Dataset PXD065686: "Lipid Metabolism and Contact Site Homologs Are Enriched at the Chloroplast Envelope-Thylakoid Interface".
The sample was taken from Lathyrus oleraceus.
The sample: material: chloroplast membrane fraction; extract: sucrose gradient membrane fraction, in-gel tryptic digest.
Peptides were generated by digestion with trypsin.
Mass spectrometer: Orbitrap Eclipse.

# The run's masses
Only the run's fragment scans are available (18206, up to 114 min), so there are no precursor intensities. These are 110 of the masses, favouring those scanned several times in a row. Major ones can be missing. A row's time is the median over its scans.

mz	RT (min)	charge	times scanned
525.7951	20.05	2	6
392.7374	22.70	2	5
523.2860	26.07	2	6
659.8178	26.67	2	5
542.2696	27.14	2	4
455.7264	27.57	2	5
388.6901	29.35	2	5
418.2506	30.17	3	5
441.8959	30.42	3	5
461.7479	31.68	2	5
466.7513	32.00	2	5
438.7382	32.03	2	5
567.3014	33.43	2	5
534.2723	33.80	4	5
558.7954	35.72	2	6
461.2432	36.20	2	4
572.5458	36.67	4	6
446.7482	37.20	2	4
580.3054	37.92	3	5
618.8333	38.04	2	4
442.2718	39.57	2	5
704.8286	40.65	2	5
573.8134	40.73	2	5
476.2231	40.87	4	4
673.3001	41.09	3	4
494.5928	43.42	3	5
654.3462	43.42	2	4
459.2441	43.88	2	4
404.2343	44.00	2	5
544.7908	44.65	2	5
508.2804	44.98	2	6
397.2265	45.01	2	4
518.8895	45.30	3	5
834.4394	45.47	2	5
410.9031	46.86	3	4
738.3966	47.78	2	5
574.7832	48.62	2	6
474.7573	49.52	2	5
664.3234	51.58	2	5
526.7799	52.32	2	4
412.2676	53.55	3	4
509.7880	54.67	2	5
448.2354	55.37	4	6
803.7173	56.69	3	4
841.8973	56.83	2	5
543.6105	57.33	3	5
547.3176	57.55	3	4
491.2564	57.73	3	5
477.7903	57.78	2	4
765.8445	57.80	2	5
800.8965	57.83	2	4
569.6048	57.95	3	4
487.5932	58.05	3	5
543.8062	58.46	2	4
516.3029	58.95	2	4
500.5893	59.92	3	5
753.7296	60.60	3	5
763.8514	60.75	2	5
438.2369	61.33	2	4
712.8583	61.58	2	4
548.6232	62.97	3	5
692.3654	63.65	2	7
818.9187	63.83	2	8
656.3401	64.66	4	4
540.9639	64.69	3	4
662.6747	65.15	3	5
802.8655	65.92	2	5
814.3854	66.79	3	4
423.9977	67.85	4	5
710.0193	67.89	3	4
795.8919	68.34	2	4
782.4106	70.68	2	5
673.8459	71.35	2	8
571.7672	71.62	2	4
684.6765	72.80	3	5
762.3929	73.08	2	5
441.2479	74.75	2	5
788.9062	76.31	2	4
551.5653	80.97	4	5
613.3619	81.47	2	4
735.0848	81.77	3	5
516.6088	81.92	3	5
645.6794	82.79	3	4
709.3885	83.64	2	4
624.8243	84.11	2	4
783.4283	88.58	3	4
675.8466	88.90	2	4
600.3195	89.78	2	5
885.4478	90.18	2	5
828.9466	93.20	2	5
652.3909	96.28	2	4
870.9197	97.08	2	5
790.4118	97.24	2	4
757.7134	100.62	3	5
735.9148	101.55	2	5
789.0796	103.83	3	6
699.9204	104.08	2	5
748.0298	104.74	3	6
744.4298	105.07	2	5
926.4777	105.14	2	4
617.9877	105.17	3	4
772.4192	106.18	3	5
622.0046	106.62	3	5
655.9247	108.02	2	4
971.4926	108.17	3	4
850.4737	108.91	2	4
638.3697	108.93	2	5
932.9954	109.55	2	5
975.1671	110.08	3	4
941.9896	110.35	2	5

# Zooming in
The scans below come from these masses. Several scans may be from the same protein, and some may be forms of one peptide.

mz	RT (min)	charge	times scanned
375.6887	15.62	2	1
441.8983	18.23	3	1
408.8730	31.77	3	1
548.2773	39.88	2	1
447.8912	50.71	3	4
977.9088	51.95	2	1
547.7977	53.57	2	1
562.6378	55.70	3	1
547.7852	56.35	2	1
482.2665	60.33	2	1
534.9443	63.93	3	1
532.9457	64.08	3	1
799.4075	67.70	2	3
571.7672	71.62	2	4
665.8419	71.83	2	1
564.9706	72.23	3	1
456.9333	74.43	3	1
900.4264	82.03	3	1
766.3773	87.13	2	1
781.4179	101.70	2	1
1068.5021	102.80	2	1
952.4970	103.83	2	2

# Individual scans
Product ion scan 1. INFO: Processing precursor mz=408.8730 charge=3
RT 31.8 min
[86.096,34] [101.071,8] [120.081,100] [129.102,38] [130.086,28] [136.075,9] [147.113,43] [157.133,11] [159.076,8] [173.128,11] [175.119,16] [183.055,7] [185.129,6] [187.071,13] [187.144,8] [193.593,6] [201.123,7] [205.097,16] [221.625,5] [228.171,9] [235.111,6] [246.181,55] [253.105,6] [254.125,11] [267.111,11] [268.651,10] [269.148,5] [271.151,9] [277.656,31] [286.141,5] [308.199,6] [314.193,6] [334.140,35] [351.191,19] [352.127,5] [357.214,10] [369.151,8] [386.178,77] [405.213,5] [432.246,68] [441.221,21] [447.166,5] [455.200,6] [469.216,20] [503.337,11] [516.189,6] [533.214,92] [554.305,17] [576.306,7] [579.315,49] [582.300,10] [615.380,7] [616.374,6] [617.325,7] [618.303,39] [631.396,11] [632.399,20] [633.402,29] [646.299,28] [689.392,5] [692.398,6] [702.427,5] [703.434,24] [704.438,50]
Matched peaks: {"imm(L/I)": 86.096, "imm(F)": 120.081, "y1-H2O+": 129.102, "y1-NH3+": 130.086, "y1+": 147.113, "internal GE-CO": 159.076, "internal GE": 187.071, "b3++": 193.593, "internal FG": 205.097, "y2-H2O+": 228.171, "y2+": 246.181, "b2-NH3+": 254.125, "b4++": 267.111, "b2+": 271.151, "internal GEV": 286.141, "internal FGE": 334.140, "y3-H2O+": 357.214, "b3-NH3+": 369.151, "b3+": 386.178, "y4+": 432.246, "y8-NH3++": 469.216, "b4-NH3+": 516.189, "b4+": 533.214, "y5+": 579.315, "b5-CH4SO+": 582.300, "a5+": 618.303, "b5+": 646.299, "y6+": 692.398}
Putative peptide: NRDM[+15.9949]LFGEVK (almost certain, 99%)
From: Ycf3-interacting protein 1 (KIW84_043333, A0A9D4XDN6)

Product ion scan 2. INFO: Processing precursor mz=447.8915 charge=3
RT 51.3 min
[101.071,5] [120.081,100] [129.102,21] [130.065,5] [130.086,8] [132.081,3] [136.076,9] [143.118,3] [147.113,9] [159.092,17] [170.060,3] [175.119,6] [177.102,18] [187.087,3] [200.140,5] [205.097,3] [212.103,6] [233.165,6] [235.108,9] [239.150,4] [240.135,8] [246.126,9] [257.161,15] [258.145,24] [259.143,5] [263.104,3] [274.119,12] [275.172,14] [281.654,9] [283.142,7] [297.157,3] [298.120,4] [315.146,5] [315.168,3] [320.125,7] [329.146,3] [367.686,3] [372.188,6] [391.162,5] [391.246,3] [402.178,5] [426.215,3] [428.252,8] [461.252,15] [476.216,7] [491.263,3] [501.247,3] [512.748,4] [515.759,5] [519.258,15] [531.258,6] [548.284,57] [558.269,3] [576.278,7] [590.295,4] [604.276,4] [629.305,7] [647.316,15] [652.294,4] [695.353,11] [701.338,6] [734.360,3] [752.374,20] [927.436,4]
Matched peaks: {"imm(Q)": 101.071, "imm(F)": 120.081, "y1-H2O+": 129.102, "y1-NH3+": 130.086, "y1+": 147.113, "imm(W)": 159.092, "internal FG-CO": 177.102, "b2+": 200.140, "internal FG": 205.097, "internal FS": 235.108, "internal SW-CO": 246.126, "y2-H2O+": 257.161, "y2-NH3+": 258.145, "internal DF": 263.104, "internal SW": 274.119, "y2+": 275.172, "b3-H2O+": 297.157, "internal WQ": 315.146, "b3+": 315.168, "internal DFG": 320.125, "y6-H2O++": 367.686, "internal DFGA": 391.162, "internal SWQ": 402.178, "y3+": 461.252, "a5+": 491.263, "b5-H2O+": 501.247, "b5+": 519.258, "y4-NH3+": 531.258, "y4+": 548.284, "b6+": 590.295, "b7-H2O+": 629.305, "b7+": 647.316, "y5+": 695.353, "y6-H2O+": 734.360, "y6+": 752.374}
Putative peptide: AKDFGAGFSWQK (almost certain, 99%)
From: NAD(P)-binding domain-containing protein (KIW84_075688, A0A9D4ZZT6)

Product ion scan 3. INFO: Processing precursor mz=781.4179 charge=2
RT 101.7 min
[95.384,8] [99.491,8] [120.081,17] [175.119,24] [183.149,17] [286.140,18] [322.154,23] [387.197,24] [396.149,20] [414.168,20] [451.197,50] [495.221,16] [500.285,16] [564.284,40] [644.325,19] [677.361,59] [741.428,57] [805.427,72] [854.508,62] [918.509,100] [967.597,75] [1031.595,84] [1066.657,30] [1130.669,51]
Matched peaks: {"y1+": 175.119, "internal GEV": 286.140, "y2+": 322.154, "y3-CH4SO+": 387.197, "b5-H2O+": 414.168, "y3+": 451.197, "y4-CH4SO+": 500.285, "y4+": 564.284, "b7+": 644.325, "y5+": 677.361, "y6-CH4SO+": 741.428, "y6+": 805.427, "y7-CH4SO+": 854.508, "y7+": 918.509, "y8-CH4SO+": 967.597, "y8+": 1031.595, "y9-CH4SO+": 1066.657, "y9+": 1130.669}
Putative peptide: GSTGEVLLQLLEM[+15.9949]R (almost certain, 99%)
From: Small ribosomal subunit protein uS4c (rps4, D5MAG9)

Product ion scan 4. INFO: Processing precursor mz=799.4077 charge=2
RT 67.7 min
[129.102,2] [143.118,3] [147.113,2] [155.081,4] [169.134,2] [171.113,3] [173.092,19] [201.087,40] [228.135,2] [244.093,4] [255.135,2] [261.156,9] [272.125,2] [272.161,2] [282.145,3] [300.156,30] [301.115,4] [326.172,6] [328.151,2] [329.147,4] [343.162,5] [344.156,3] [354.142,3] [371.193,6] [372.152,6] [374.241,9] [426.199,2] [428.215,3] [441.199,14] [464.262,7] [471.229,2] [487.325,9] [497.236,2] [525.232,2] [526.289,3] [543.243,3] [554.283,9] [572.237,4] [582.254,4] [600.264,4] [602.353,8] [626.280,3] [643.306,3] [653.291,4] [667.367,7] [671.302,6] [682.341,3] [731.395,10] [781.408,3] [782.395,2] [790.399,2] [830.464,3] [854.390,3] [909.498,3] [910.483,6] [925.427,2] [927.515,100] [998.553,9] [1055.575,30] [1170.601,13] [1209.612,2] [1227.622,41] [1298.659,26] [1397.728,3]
Matched peaks: {"y1-H2O+": 129.102, "internal VA-CO": 143.118, "y1+": 147.113, "internal VA": 171.113, "a2+": 173.092, "b2+": 201.087, "internal LN": 228.135, "internal AGN[+0.9840]": 244.093, "y2+": 261.156, "a3+": 272.161, "b3-H2O+": 282.145, "b3+": 300.156, "internal AGN[+0.9840]G": 301.115, "internal PVE": 326.172, "internal VAGN[+0.9840]": 343.162, "b4+": 371.193, "y3+": 374.241, "b5+": 428.215, "internal PVED": 441.199, "y8++": 464.262, "y4+": 487.325, "b6-H2O+": 525.232, "b6+": 543.243, "internal PVEDI": 554.283, "b7-H2O+": 582.254, "b7+": 600.264, "y5+": 602.353, "a8+": 643.306, "b8-H2O+": 653.291, "internal PVEDIL": 667.367, "b8+": 671.302, "y6+": 731.395, "prec-H2O++": 790.399, "y7+": 830.464, "y8-H2O+": 909.498, "y8-NH3+": 910.483, "y8+": 927.515, "y9+": 998.553, "y10+": 1055.575, "y11+": 1170.601, "y12-H2O+": 1209.612, "y12+": 1227.622, "y13+": 1298.659, "y14+": 1397.728}
Putative peptide: AEVAGN[+0.9840]GAPVEDILNK (almost certain, 99%)
From: NAD(P)-binding domain-containing protein (KIW84_075688, A0A9D4ZZT6)

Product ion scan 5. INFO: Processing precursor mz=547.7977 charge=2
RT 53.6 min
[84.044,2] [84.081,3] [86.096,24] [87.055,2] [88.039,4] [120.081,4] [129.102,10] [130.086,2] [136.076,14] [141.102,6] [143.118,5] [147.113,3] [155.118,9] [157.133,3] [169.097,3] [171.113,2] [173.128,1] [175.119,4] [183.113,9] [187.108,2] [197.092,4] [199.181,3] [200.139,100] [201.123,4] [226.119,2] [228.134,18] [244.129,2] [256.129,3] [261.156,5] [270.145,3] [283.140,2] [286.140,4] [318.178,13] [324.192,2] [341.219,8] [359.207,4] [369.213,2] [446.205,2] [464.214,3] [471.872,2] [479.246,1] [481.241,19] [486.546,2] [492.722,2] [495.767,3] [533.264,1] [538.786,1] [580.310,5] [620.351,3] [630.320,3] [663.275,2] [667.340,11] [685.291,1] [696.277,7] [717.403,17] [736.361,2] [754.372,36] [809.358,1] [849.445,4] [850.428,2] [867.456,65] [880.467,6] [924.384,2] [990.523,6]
Matched peaks: {"imm(K-NH3)": 84.081, "imm(L/I)": 86.096, "a1+": 87.055, "y1-H2O+": 129.102, "y1-NH3+": 130.086, "imm(Y)": 136.076, "y1+": 147.113, "internal SV-H2O": 169.097, "internal LS-CO": 173.128, "internal LS-H2O": 183.113, "internal SV": 187.108, "a2+": 200.139, "internal LS": 201.123, "b2+": 228.134, "y2-NH3+": 244.129, "y2+": 261.156, "y3+": 318.178, "b3-NH3+": 324.192, "b3+": 341.219, "y4-NH3+": 464.214, "y4+": 481.241, "prec-H2O++": 538.786, "y5+": 580.310, "y6+": 667.340, "y7-H2O+": 736.361, "y7+": 754.372, "y8-H2O+": 849.445, "y8-NH3+": 850.428, "y8+": 867.456}
Putative peptide: NILSSVYGNK (almost certain, 99%)
From: AB hydrolase-1 domain-containing protein (KIW84_063530, A0A9D4WA28)

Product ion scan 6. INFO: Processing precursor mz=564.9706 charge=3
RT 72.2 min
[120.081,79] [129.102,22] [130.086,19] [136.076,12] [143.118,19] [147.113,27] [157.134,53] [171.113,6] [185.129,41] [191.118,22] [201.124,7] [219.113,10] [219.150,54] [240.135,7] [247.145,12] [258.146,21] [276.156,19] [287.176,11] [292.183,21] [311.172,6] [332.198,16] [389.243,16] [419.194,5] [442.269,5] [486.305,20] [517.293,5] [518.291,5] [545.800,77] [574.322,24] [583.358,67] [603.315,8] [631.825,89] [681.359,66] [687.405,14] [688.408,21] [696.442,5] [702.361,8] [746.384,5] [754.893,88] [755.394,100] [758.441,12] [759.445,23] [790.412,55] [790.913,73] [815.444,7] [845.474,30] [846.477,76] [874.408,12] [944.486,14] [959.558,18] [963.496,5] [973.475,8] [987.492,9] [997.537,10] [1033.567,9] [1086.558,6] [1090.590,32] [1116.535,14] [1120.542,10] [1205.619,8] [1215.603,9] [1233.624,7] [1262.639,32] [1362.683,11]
Matched peaks: {"imm(F)": 120.081, "y1-H2O+": 129.102, "y1-NH3+": 130.086, "imm(Y)": 136.076, "y1+": 147.113, "a2+": 157.134, "b2+": 185.129, "internal AF-CO": 191.118, "internal AF": 219.113, "internal FV-CO": 219.150, "internal FV": 247.145, "y2-H2O+": 258.146, "y2+": 276.156, "b3+": 332.198, "y3+": 389.243, "internal FVGD": 419.194, "y8++": 517.293, "y9++": 545.800, "b6+": 603.315, "y11++": 631.825, "y12++": 681.359, "y13-NH3++": 746.384, "y13++": 754.893, "y13++ M+1": 755.394, "y14++": 790.412, "y14++ M+1": 790.913, "y8+": 1033.567, "y9+": 1090.590, "y10+": 1205.619, "y11+": 1262.639}
Putative peptide: IAFVGDGPYRVELEK (almost certain, 99%)
From: Sulfoquinovosyl transferase sqd2 (KIW84_034248, A0A9D4XY39)
Probably mixed in: GLISALGLQEK/2 at m/z 564.84, with b2+ 171.113, b5+ 442.269, y5+ 574.322, y6+ 687.405, y7+ 758.441, y8+ 845.474

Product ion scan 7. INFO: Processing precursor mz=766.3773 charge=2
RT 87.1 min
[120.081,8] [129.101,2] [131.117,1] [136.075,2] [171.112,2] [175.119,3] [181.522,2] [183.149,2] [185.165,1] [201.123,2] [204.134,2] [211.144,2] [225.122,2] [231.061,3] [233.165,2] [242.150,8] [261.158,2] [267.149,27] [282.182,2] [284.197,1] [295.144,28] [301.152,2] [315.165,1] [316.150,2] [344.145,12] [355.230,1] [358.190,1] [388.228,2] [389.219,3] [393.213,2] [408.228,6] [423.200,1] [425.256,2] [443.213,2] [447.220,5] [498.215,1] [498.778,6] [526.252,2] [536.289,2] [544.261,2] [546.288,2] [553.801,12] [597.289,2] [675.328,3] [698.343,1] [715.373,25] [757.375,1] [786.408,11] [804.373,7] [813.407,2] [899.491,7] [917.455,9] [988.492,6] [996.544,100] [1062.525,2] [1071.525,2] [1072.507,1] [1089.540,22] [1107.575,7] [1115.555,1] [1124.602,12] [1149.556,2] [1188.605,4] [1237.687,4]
Matched peaks: {"y1-H2O+": 129.101, "y2+": 204.134, "b2+": 231.061, "y3-H2O+": 315.165, "a3+": 316.150, "b3+": 344.145, "b4+": 443.213, "y4+": 447.220, "b5-H2O+": 526.252, "b5+": 544.261, "y5+": 546.288, "b6-H2O+": 597.289, "y6+": 675.328, "prec-H2O++": 757.375, "y7+": 804.373, "y8+": 917.455, "y9+": 988.492, "y10-H2O+": 1071.525, "y10-NH3+": 1072.507, "y10+": 1089.540, "y11+": 1188.605}
Putative peptide: DDLVTALEEVNEGK (almost certain, 99%)
From: Ycf3-interacting protein 1 (KIW84_043333, A0A9D4XDN6)
Probably mixed in: FFIQPLAPTEAAAR/2 at m/z 766.42, with y1+ 175.119, b2+ 295.144, y4+ 388.228, b3+ 408.228, b4+ 536.289, y7+ 715.373, y8+ 786.408, y9+ 899.491, y10+ 996.544, y11+ 1124.602, y12+ 1237.687

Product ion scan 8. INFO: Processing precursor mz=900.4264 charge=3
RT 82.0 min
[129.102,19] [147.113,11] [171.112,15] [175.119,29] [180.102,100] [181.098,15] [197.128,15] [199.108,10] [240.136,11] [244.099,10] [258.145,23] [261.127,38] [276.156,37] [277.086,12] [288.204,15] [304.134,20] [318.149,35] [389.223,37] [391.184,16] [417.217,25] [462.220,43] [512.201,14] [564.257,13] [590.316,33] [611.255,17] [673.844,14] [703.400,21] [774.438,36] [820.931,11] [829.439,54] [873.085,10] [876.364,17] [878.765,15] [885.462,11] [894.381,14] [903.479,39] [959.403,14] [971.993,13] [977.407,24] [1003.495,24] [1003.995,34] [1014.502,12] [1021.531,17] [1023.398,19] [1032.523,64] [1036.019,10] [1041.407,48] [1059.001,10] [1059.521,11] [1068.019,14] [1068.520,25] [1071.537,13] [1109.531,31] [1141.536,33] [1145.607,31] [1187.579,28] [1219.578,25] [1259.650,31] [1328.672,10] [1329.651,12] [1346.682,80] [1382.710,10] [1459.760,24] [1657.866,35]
Matched peaks: nothing assigned
Putative peptide: unknown

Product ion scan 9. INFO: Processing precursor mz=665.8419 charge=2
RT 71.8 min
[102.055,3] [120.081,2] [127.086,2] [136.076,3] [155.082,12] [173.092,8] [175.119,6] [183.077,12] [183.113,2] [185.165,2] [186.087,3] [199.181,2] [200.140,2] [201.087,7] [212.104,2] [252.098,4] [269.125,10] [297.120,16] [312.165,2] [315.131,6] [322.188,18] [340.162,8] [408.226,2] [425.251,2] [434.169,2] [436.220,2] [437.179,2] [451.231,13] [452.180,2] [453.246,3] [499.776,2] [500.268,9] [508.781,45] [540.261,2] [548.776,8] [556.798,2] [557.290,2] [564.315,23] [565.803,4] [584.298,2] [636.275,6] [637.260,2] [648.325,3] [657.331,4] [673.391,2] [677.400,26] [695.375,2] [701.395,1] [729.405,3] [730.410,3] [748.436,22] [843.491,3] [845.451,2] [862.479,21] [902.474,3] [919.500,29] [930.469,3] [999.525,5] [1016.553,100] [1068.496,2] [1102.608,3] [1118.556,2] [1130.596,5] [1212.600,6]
Matched peaks: {"a1+": 102.055, "imm(F)": 120.081, "internal PG-CO": 127.086, "internal PG": 155.082, "a2+": 173.092, "y1+": 175.119, "b2-H2O+": 183.077, "internal AN": 186.087, "b2+": 201.087, "internal NP": 212.104, "internal NPG": 269.125, "b3-H2O+": 297.120, "b3+": 315.131, "y2+": 322.188, "internal ANPG": 340.162, "y3+": 451.231, "b5-NH3+": 452.180, "internal PGNAL": 453.246, "y9-H2O++": 499.776, "y9-NH3++": 500.268, "y9++": 508.781, "y10-H2O++": 556.798, "y10-NH3++": 557.290, "y4+": 564.315, "y10++": 565.803, "b7-H2O+": 636.275, "b7-NH3+": 637.260, "prec-NH3++": 657.331, "y5+": 677.400, "y6+": 748.436, "y7-NH3+": 845.451, "y7+": 862.479, "y8-NH3+": 902.474, "y8+": 919.500, "y9-NH3+": 999.525, "y9+": 1016.553, "y10+": 1130.596}
Putative peptide: EANPGNALLEFR (almost certain, 99%)
From: D-glycerate 3-kinase, chloroplastic (KIW84_058247, A0A9D4X5U6)

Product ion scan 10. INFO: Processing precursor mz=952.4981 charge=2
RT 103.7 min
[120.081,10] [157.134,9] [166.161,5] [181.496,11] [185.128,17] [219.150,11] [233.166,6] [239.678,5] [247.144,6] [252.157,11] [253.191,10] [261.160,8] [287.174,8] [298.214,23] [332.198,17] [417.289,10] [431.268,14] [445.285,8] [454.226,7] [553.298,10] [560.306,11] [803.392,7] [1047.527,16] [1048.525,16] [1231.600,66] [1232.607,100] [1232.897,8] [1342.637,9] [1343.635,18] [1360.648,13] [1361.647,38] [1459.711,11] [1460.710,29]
Matched peaks: {"imm(F)": 120.081, "a2+": 157.134, "b2+": 185.128, "internal FV-CO": 219.150, "internal LF-CO": 233.166, "internal FV": 247.144, "internal LF": 261.160, "b3+": 298.214, "internal ALF": 332.198, "a4+": 417.289, "internal ALFV": 431.268, "b4+": 445.285, "y4+": 454.226, "y5+": 553.298, "y7+": 803.392, "y9+": 1047.527, "y9+ M+1": 1048.525, "y11+": 1231.600, "y11+ M+1": 1232.607, "y12-H2O+": 1342.637, "y12-NH3+": 1343.635, "y12+": 1360.648, "y13+": 1459.711}
Putative peptide: IALFVEPSPFSYVSGYK (almost certain, 99%)
From: Sulfoquinovosyl transferase sqd2 (KIW84_076735, A0A9D4VZ11)

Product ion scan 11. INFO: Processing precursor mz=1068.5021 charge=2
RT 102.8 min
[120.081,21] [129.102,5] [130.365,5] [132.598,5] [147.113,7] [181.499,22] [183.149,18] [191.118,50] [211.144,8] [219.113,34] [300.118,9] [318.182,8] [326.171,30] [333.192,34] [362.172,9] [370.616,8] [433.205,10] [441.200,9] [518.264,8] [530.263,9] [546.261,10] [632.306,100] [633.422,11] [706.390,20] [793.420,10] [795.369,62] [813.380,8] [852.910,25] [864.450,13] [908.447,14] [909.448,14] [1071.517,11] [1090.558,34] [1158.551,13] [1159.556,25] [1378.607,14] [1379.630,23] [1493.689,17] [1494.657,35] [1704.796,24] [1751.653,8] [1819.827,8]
Matched peaks: {"imm(F)": 120.081, "y1-H2O+": 129.102, "y1+": 147.113, "internal PI-CO": 183.149, "a2+": 191.118, "internal PI": 211.144, "b2+": 219.113, "internal PSD": 300.118, "b3+": 318.182, "internal DPI": 326.171, "y2+": 333.192, "internal FVD": 362.172, "b4+": 433.205, "internal DPID": 441.200, "b5+": 530.263, "y5+": 632.306, "y6+": 795.369, "y7+": 908.447, "y7+ M+1": 909.448, "y8+": 1071.517, "y9+": 1158.551}
Putative peptide: AFVDPIDGYSYIYPSDWK (almost certain, 99%)
From: PsbP C-terminal domain-containing protein (KIW84_066365, A0A9D4WJD8)

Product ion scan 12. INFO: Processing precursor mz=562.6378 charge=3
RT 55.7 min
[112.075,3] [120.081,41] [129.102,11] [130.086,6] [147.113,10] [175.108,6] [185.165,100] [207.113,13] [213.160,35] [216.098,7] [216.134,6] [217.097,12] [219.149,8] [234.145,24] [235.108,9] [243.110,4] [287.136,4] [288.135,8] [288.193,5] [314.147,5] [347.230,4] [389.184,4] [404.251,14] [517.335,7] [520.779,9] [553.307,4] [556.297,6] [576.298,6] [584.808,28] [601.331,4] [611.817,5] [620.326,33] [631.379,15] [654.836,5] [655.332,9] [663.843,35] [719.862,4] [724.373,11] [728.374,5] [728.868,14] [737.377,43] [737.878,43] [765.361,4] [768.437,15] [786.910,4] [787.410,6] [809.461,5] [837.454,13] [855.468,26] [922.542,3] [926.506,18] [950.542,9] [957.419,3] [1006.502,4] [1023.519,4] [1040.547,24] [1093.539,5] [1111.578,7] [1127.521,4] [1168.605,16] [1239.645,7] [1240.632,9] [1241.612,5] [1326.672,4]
Matched peaks: {"imm(F)": 120.081, "y1-H2O+": 129.102, "y1-NH3+": 130.086, "y1+": 147.113, "a2+": 185.165, "internal FS-CO": 207.113, "b2+": 213.160, "internal SAG": 216.098, "y2-H2O+": 216.134, "internal FS-H2O": 217.097, "y2+": 234.145, "internal FS": 235.108, "internal GAN": 243.110, "internal SAGA": 287.136, "internal AGAN": 314.147, "y3+": 347.230, "y4+": 404.251, "y5+": 517.335, "y10++": 520.779, "y11++": 556.297, "y12-NH3++": 576.298, "y12++": 584.808, "y13-NH3++": 611.817, "y13++": 620.326, "y6+": 631.379, "y14-H2O++": 654.836, "y14-NH3++": 655.332, "y14++": 663.843, "y15-H2O++": 728.374, "y15-NH3++": 728.868, "y15++": 737.377, "y15++ M+1": 737.878, "y7+": 768.437, "y16++": 786.910, "y16++ M+1": 787.410, "y8-H2O+": 837.454, "y8+": 855.468, "y9+": 926.506, "y10-NH3+": 1023.519, "y10+": 1040.547, "y11+": 1111.578, "y12+": 1168.605, "y13+": 1239.645, "y14+": 1326.672}
Putative peptide: IVFSAGANASHNLGLSK (almost certain, 99%)
From: Large ribosomal subunit protein uL22c (rpl22, P23408)

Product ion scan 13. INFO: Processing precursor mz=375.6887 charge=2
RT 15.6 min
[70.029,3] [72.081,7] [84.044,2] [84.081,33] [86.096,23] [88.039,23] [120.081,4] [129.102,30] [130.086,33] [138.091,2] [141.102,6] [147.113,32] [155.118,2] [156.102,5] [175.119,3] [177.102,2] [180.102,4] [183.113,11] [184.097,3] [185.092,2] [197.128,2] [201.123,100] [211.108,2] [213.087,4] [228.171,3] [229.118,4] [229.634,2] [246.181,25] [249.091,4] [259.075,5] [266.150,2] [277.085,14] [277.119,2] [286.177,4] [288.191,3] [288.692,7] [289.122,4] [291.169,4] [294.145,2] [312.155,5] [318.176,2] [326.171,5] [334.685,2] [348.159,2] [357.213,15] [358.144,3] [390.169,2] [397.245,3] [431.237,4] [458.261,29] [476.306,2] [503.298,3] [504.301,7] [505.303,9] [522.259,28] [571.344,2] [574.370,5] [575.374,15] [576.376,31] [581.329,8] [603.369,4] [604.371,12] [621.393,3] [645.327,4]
Matched peaks: nothing assigned
Putative peptide: not identified

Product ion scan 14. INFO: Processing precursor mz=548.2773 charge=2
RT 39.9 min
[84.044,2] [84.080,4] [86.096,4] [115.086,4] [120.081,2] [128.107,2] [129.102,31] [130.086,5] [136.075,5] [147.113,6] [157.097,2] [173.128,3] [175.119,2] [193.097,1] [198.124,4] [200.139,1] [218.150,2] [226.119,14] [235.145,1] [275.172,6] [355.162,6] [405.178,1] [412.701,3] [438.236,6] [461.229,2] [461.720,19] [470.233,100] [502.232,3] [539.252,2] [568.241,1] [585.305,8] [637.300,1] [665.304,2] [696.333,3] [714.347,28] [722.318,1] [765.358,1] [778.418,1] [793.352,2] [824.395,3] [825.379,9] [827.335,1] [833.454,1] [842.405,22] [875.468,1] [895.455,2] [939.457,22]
Matched peaks: {"imm(E-H2O)": 84.044, "imm(K-NH3)": 84.080, "imm(F)": 120.081, "a2+": 129.102, "y1-NH3+": 130.086, "imm(Y)": 136.075, "y1+": 147.113, "b2+": 157.097, "internal PQ-CO": 198.124, "y2-H2O+": 200.139, "y2+": 218.150, "internal PQ": 226.119, "y3+": 275.172, "internal PQE": 355.162, "internal QEF": 405.178, "y7-H2O++": 412.701, "y4+": 438.236, "y8-H2O++": 461.229, "y8-NH3++": 461.720, "y8++": 470.233, "internal PQEF": 502.232, "internal QEFY": 568.241, "y5+": 585.305, "y6-H2O+": 696.333, "y6+": 714.347, "internal PQEFYG": 722.318, "y7-H2O+": 824.395, "y7-NH3+": 825.379, "y7+": 842.405, "y8+": 939.457}
Putative peptide: GVPQEFYGAK (almost certain, 99%)
From: Sulfoquinovosyl transferase sqd2 (KIW84_034248, A0A9D4XY39)

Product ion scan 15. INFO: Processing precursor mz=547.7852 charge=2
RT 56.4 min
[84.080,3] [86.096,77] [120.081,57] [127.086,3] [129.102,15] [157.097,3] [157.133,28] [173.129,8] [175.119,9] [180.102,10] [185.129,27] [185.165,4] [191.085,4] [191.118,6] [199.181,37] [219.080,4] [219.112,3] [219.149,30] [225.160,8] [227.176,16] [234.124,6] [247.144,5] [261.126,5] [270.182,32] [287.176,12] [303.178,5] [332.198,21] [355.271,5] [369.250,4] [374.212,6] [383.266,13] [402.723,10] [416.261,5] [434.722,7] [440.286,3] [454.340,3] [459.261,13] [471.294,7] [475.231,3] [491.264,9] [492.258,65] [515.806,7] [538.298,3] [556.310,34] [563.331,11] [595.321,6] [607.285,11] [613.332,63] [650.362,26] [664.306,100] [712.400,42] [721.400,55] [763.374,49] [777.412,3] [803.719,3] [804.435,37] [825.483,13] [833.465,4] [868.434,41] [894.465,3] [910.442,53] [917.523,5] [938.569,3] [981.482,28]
Against scan 6, this peptide measures about 598.33 Da lighter. Recurring here: that scan's b2+ and b3+. Shifted by that mass: that scan's y9+ to 492.258 (y4+ here), y10+ to 607.285 (y5+ here), y11+ to 664.306 (y6+ here).
Matched peaks: {"imm(L/I)": 86.096, "imm(F)": 120.081, "internal VG-CO": 129.102, "internal VG": 157.097, "a2+": 157.133, "y1+": 175.119, "b2+": 185.129, "internal AF-CO": 191.118, "internal AF": 219.112, "internal FV-CO": 219.149, "internal FV": 247.144, "internal PY": 261.126, "b3+": 332.198, "y4-NH3+": 475.231, "y4+": 492.258, "y5+": 607.285, "y6+": 664.306, "y7+": 763.374, "y8+": 910.442, "y9+": 981.482}
Putative peptide: IAFVGDGPYR (almost certain, 99%)
From: Sulfoquinovosyl transferase sqd2 (KIW84_034248, A0A9D4XY39)
Probably mixed in: ILM[+15.9949]ASFIQR/2 at m/z 547.81, with b2+ 227.176, y2+ 303.178, b3+ 374.212, y3+ 416.261, y4+ 563.331, y5+ 650.362, y6+ 721.400, y7+ 868.434

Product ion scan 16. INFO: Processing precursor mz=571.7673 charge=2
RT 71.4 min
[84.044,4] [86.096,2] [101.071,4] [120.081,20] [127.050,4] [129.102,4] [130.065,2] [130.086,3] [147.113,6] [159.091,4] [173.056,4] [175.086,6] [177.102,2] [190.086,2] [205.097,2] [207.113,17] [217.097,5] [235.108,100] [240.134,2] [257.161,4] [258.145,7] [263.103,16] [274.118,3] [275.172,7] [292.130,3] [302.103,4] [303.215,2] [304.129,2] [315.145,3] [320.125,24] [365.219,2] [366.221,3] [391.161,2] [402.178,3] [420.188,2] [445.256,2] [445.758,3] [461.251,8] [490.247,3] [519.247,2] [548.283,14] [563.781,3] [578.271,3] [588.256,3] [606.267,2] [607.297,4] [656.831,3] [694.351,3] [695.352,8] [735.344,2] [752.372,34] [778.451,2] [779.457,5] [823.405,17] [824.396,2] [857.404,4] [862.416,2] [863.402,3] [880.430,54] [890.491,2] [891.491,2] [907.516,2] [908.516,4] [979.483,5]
Against scan 2, this peptide measures about 199.13 Da lighter. The peaks in common include scan 2's y1+, y2+, y3+, y4+, y5+ and y6+. Moved by the same mass: scan 2's b5+ to 320.125 (b3+ here), b6+ to 391.161 (b4+ here).
Matched peaks: {"imm(Q-NH3)": 84.044, "imm(Q)": 101.071, "imm(F)": 120.081, "y1-H2O+": 129.102, "y1-NH3+": 130.086, "y1+": 147.113, "imm(W)": 159.091, "internal FG-CO": 177.102, "internal FG": 205.097, "a2+": 235.108, "y2-H2O+": 257.161, "y2-NH3+": 258.145, "b2+": 263.103, "internal SW": 274.118, "y2+": 275.172, "a3+": 292.130, "internal WQ": 315.145, "b3+": 320.125, "b4+": 391.161, "internal SWQ": 402.178, "y3+": 461.251, "y4+": 548.283, "y5+": 695.352, "y6-NH3+": 735.344, "y6+": 752.372, "y7+": 823.405, "y8-H2O+": 862.416, "y8-NH3+": 863.402, "y8+": 880.430}
Putative peptide: DFGAGFSWQK (almost certain, 99%)
From: NAD(P)-binding domain-containing protein (KIW84_075688, A0A9D4ZZT6)

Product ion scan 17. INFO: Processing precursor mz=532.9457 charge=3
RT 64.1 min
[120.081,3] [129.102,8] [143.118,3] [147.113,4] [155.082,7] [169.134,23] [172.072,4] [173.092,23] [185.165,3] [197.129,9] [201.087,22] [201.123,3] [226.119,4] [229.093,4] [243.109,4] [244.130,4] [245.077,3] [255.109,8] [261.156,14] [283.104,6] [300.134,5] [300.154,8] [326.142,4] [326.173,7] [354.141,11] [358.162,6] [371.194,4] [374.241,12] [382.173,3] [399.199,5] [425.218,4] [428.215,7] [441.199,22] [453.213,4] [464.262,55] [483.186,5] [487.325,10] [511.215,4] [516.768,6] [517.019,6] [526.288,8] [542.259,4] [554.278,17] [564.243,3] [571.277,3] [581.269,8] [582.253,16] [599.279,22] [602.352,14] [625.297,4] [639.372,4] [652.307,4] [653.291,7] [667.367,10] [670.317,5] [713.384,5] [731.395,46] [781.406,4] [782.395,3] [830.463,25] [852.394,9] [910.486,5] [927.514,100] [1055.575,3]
Compared with scan 4, the neutral mass is about 0.99 Da lighter. Recurring here: that scan's y3+, y4+, y5+, y6+, y7+, y8+, y8++ and y10+. Moved by the same mass: scan 4's b6+ to 542.259, b7+ to 599.279, b8+ to 670.317.
Matched peaks: {"y1-H2O+": 129.102, "y1+": 147.113, "internal PV-CO": 169.134, "internal GN": 172.072, "a2+": 173.092, "internal PV": 197.129, "b2+": 201.087, "internal GAP": 226.119, "internal GNG": 229.093, "internal AGN": 243.109, "y2-NH3+": 244.130, "internal ED": 245.077, "y2+": 261.156, "b3+": 300.154, "internal PVE": 326.173, "internal EDI": 358.162, "b4+": 371.194, "y3+": 374.241, "b5+": 428.215, "internal PVED": 441.199, "y8++": 464.262, "y4+": 487.325, "b6+": 542.259, "b7-H2O+": 581.269, "b7-NH3+": 582.253, "b7+": 599.279, "y5+": 602.352, "b8-H2O+": 652.307, "b8-NH3+": 653.291, "internal PVEDIL": 667.367, "b8+": 670.317, "y6-H2O+": 713.384, "y6+": 731.395, "y7+": 830.463, "y8-NH3+": 910.486, "y8+": 927.514, "y10+": 1055.575}
Putative peptide: AEVAGNGAPVEDILNK (almost certain, 99%)
From: NAD(P)-binding domain-containing protein (KIW84_075688, A0A9D4ZZT6)

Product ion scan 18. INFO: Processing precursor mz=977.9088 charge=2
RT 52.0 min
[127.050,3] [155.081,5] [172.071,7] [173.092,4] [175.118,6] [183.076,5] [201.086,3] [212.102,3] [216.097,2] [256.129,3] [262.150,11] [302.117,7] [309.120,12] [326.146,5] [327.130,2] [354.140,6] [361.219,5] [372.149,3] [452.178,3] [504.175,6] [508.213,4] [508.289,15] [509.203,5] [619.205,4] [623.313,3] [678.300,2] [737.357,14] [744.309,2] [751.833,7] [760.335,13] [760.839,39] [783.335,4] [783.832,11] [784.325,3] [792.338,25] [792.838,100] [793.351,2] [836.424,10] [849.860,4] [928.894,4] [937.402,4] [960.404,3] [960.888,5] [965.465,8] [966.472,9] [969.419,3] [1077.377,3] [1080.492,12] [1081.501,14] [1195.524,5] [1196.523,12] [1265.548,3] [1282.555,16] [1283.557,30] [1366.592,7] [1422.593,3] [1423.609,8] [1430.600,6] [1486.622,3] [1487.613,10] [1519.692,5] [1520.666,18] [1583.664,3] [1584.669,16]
Matched peaks: {"a2+": 173.092, "y1+": 175.118, "b2-H2O+": 183.076, "b2+": 201.086, "y2+": 262.150, "internal PGM[+15.9949]": 302.117, "internal GNPG": 326.146, "b4-H2O+": 354.140, "y3+": 361.219, "b4+": 372.149, "b5-NH3+": 452.178, "internal PGM[+15.9949]SD": 504.175, "b6-H2O+": 508.213, "y4+": 508.289, "b6-NH3+": 509.203, "internal PGM[+15.9949]SDD": 619.205, "y5+": 623.313, "y6+": 737.357, "y14-CH4SO++": 760.335, "y14-H2O++": 783.335, "y14++": 792.338, "y7+": 836.424, "y8+": 965.465, "y8+ M+1": 966.472, "y9+": 1080.492, "y9+ M+1": 1081.501, "y10+": 1195.524, "y11+": 1282.555, "y13+": 1486.622, "y14+": 1583.664}
Putative peptide: EAGNPGM[+15.9949]SDDEVNDFVSR (almost certain, 99%)
From: D-glycerate 3-kinase, chloroplastic (KIW84_058247, A0A9D4X5U6)

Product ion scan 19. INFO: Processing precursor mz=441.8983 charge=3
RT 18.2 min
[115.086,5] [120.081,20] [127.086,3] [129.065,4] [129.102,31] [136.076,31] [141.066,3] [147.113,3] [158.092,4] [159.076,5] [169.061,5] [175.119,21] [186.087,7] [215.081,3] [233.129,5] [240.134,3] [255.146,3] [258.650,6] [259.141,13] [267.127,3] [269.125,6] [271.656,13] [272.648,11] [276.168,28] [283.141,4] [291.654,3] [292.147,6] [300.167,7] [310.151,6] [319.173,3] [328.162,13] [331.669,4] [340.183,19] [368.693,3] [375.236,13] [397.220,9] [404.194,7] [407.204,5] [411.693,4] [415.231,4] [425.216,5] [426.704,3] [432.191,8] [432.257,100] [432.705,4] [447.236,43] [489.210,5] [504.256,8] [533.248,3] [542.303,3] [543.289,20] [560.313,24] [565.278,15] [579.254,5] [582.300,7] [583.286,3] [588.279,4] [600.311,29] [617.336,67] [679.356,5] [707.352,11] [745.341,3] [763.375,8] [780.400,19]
Matched peaks: {"imm(F)": 120.081, "imm(Y)": 136.076, "y1-NH3+": 158.092, "y1+": 175.119, "internal GQ": 186.087, "b2-NH3+": 259.141, "internal GGGP": 269.125, "y5-H2O++": 271.656, "b6++": 272.648, "b2+": 276.168, "y6-H2O++": 300.167, "y3+": 375.236, "y4-NH3+": 415.231, "y4+": 432.257, "b5+": 447.236, "y5-H2O+": 542.303, "y5-NH3+": 543.289, "y5+": 560.313, "y6-NH3+": 600.311, "y6+": 617.336, "a7+": 679.356, "b7+": 707.352, "y7-NH3+": 763.375, "y7+": 780.400}
Putative peptide: FKGGGPYGQGVTR (almost certain, 98%)
From: Thylakoid lumenal 15 kDa protein 1, chloroplastic (KIW84_053625, A0A9D4WT81)

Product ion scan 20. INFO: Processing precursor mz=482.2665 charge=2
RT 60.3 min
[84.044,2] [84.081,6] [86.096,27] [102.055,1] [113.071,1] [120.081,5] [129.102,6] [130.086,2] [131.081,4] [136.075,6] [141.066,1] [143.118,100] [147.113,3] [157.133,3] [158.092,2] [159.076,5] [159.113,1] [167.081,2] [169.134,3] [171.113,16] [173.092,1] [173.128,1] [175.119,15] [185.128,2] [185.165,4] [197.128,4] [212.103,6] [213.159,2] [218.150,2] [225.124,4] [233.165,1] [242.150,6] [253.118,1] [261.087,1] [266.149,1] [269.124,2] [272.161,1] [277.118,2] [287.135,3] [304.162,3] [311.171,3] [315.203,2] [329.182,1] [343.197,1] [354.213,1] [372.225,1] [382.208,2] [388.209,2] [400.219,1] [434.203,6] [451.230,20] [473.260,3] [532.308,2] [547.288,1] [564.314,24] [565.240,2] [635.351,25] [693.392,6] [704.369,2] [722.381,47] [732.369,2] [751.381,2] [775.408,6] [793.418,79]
Matched peaks: {"imm(E-H2O)": 84.044, "imm(L/I)": 86.096, "imm(E)": 102.055, "imm(F)": 120.081, "internal AS-CO": 131.081, "internal AS-H2O": 141.066, "a2+": 143.118, "internal IA-CO": 157.133, "y1-NH3+": 158.092, "internal AS": 159.076, "b2+": 171.113, "y1+": 175.119, "internal IA": 185.128, "b3+": 242.150, "internal IAS": 272.161, "internal FE": 277.118, "y2-NH3+": 287.135, "y2+": 304.162, "b4-H2O+": 311.171, "b4+": 329.182, "internal IASA": 343.197, "a5+": 372.225, "b5-H2O+": 382.208, "y7-H2O++": 388.209, "b5+": 400.219, "y3-NH3+": 434.203, "y3+": 451.230, "prec-H2O++": 473.260, "y4-NH3+": 547.288, "y4+": 564.314, "y5+": 635.351, "y6-H2O+": 704.369, "y6+": 722.381, "y7-H2O+": 775.408, "y7+": 793.418}
Putative peptide: GIASAIFER (almost certain, 99%)
From: AB hydrolase-1 domain-containing protein (KIW84_063530, A0A9D4WA28)

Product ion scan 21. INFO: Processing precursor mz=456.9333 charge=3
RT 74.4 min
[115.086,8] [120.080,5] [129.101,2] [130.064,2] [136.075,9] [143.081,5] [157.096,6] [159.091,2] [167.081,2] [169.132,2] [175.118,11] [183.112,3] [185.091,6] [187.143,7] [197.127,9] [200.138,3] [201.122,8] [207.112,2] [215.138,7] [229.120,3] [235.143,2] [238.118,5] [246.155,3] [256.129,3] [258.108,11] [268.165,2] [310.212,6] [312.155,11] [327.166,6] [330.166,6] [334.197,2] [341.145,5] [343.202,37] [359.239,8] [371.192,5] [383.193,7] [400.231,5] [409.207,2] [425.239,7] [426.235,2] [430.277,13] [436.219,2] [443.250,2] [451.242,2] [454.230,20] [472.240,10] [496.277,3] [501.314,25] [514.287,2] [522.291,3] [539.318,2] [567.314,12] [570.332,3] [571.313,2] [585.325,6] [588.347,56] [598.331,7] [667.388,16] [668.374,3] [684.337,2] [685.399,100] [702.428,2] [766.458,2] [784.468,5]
Matched peaks: {"a2+": 115.086, "b2+": 143.081, "internal PS-CO": 157.096, "internal PS-H2O": 167.081, "internal VP-CO": 169.132, "y1+": 175.118, "internal PS": 185.091, "internal LT-CO": 187.143, "internal VP": 197.127, "internal DL-CO": 201.122, "internal LT": 215.138, "internal DL": 229.120, "internal PSA-H2O": 238.118, "y2+": 246.155, "internal PSA": 256.129, "b3+": 258.108, "internal LVP": 310.212, "internal DLT-H2O": 312.155, "internal PSAA": 327.166, "internal DLT": 330.166, "y7-H2O++": 334.197, "y7++": 343.202, "y3+": 359.239, "b4+": 371.192, "y4+": 430.277, "internal DLTL": 443.250, "b5-H2O+": 454.230, "b5+": 472.240, "y5+": 501.314, "b6-H2O+": 567.314, "y6-H2O+": 570.332, "b6+": 585.325, "y6+": 588.347, "y7-H2O+": 667.388, "y7-NH3+": 668.374, "y7+": 685.399, "y8-H2O+": 766.458, "y8+": 784.468}
Putative peptide: AADLTLVPSAAIAR (almost certain, 99%)
From: Sulfoquinovosyl transferase sqd2 (KIW84_076735, A0A9D4VZ11)

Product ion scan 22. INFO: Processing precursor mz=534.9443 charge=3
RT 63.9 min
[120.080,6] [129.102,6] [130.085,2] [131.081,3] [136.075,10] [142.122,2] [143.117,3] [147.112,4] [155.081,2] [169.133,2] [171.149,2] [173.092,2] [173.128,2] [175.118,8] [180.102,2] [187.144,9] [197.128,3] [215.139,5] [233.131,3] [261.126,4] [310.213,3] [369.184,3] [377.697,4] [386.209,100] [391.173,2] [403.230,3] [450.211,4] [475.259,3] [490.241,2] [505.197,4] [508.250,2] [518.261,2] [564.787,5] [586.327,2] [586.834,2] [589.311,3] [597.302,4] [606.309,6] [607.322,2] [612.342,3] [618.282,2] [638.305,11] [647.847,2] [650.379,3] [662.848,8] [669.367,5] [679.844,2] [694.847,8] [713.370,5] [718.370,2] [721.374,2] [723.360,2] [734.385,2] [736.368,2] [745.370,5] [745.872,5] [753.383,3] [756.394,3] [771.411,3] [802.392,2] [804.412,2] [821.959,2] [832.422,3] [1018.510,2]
Matched peaks: {"y1+": 175.118, "a2+": 187.144, "b2-H2O+": 197.128, "b2+": 215.139, "internal IM[+15.9949]-CO": 233.131, "internal IM[+15.9949]": 261.126, "b3-H2O+": 310.213, "y6-NH3++": 377.697, "y6++": 386.209, "y3+": 403.230, "b4+": 475.259, "internal M[+15.9949]IED": 505.197, "y8++": 508.250, "y4+": 518.261, "y9++": 564.787, "internal PRDVE": 597.302, "y10-CH4SO++": 606.309, "y10++": 638.305, "y11-CH4SO++": 662.848, "y11++": 694.847, "y12-CH4SO++": 713.370, "y12-H2O++": 736.368, "y12++": 745.370, "y12++ M+1": 745.872, "y6+": 771.411, "b7+": 832.422}
Putative peptide: LTIM[+15.9949]IEDPRDVER (almost certain, 99%)
From: Ycf3-interacting protein 1 (KIW84_043333, A0A9D4XDN6)

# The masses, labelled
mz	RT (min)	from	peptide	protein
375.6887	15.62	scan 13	unassigned	-
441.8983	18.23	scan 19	FKGGGPYGQGVTR	Thylakoid lumenal 15 kDa protein 1, chloroplastic (A0A9D4WT81)
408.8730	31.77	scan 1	NRDM[+15.9949]LFGEVK	Ycf3-interacting protein 1 (A0A9D4XDN6)
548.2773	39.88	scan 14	GVPQEFYGAK	Sulfoquinovosyl transferase sqd2 (A0A9D4XY39)
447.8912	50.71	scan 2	AKDFGAGFSWQK	NAD(P)-binding domain-containing protein (A0A9D4ZZT6)
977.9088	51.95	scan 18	EAGNPGM[+15.9949]SDDEVNDFVSR	D-glycerate 3-kinase, chloroplastic (A0A9D4X5U6)
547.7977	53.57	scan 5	NILSSVYGNK	AB hydrolase-1 domain-containing protein (A0A9D4WA28)
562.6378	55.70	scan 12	IVFSAGANASHNLGLSK	rpl22
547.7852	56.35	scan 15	IAFVGDGPYR	Sulfoquinovosyl transferase sqd2 (A0A9D4XY39)
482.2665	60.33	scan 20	GIASAIFER	AB hydrolase-1 domain-containing protein (A0A9D4WA28)
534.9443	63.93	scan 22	LTIM[+15.9949]IEDPRDVER	Ycf3-interacting protein 1 (A0A9D4XDN6)
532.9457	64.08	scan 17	AEVAGNGAPVEDILNK	NAD(P)-binding domain-containing protein (A0A9D4ZZT6)
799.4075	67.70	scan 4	AEVAGN[+0.9840]GAPVEDILNK	NAD(P)-binding domain-containing protein (A0A9D4ZZT6)
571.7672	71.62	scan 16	DFGAGFSWQK	NAD(P)-binding domain-containing protein (A0A9D4ZZT6)
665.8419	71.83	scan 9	EANPGNALLEFR	D-glycerate 3-kinase, chloroplastic (A0A9D4X5U6)
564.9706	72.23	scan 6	IAFVGDGPYRVELEK	Sulfoquinovosyl transferase sqd2 (A0A9D4XY39)
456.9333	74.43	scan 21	AADLTLVPSAAIAR	Sulfoquinovosyl transferase sqd2 (A0A9D4VZ11)
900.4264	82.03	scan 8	unassigned	-
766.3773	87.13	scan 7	DDLVTALEEVNEGK	Ycf3-interacting protein 1 (A0A9D4XDN6)
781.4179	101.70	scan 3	GSTGEVLLQLLEM[+15.9949]R	rps4
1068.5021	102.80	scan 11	AFVDPIDGYSYIYPSDWK	PsbP C-terminal domain-containing protein (A0A9D4WJD8)
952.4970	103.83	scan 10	IALFVEPSPFSYVSGYK	Sulfoquinovosyl transferase sqd2 (A0A9D4VZ11)

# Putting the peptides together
- Scans 1, 7 and 22: 3 peptides of Ycf3-interacting protein 1 (KIW84_043333, A0A9D4XDN6). These scans cover residues 121-143 and 158-171 of its 277 residues.
- Scans 2, 4, 16 and 17: 3 peptides of NAD(P)-binding domain-containing protein (KIW84_075688, A0A9D4ZZT6). These scans cover residues 392-419 of its 503 residues.
- Scans 5 and 20: 2 peptides of AB hydrolase-1 domain-containing protein (KIW84_063530, A0A9D4WA28). These scans cover residues 268-276 and 285-294 of its 406 residues.
- Scans 6, 14 and 15: 3 peptides of Sulfoquinovosyl transferase sqd2 (KIW84_034248, A0A9D4XY39). These scans cover residues 147-156 and 338-352 of its 511 residues.
- Scans 9 and 18: 2 peptides of D-glycerate 3-kinase, chloroplastic (KIW84_058247, A0A9D4X5U6). These scans cover residues 242-253 and 382-399 of its 439 residues.
- Scans 10 and 21: 2 peptides of Sulfoquinovosyl transferase sqd2 (KIW84_076735, A0A9D4VZ11). These scans cover residues 118-134 and 262-275 of its 540 residues.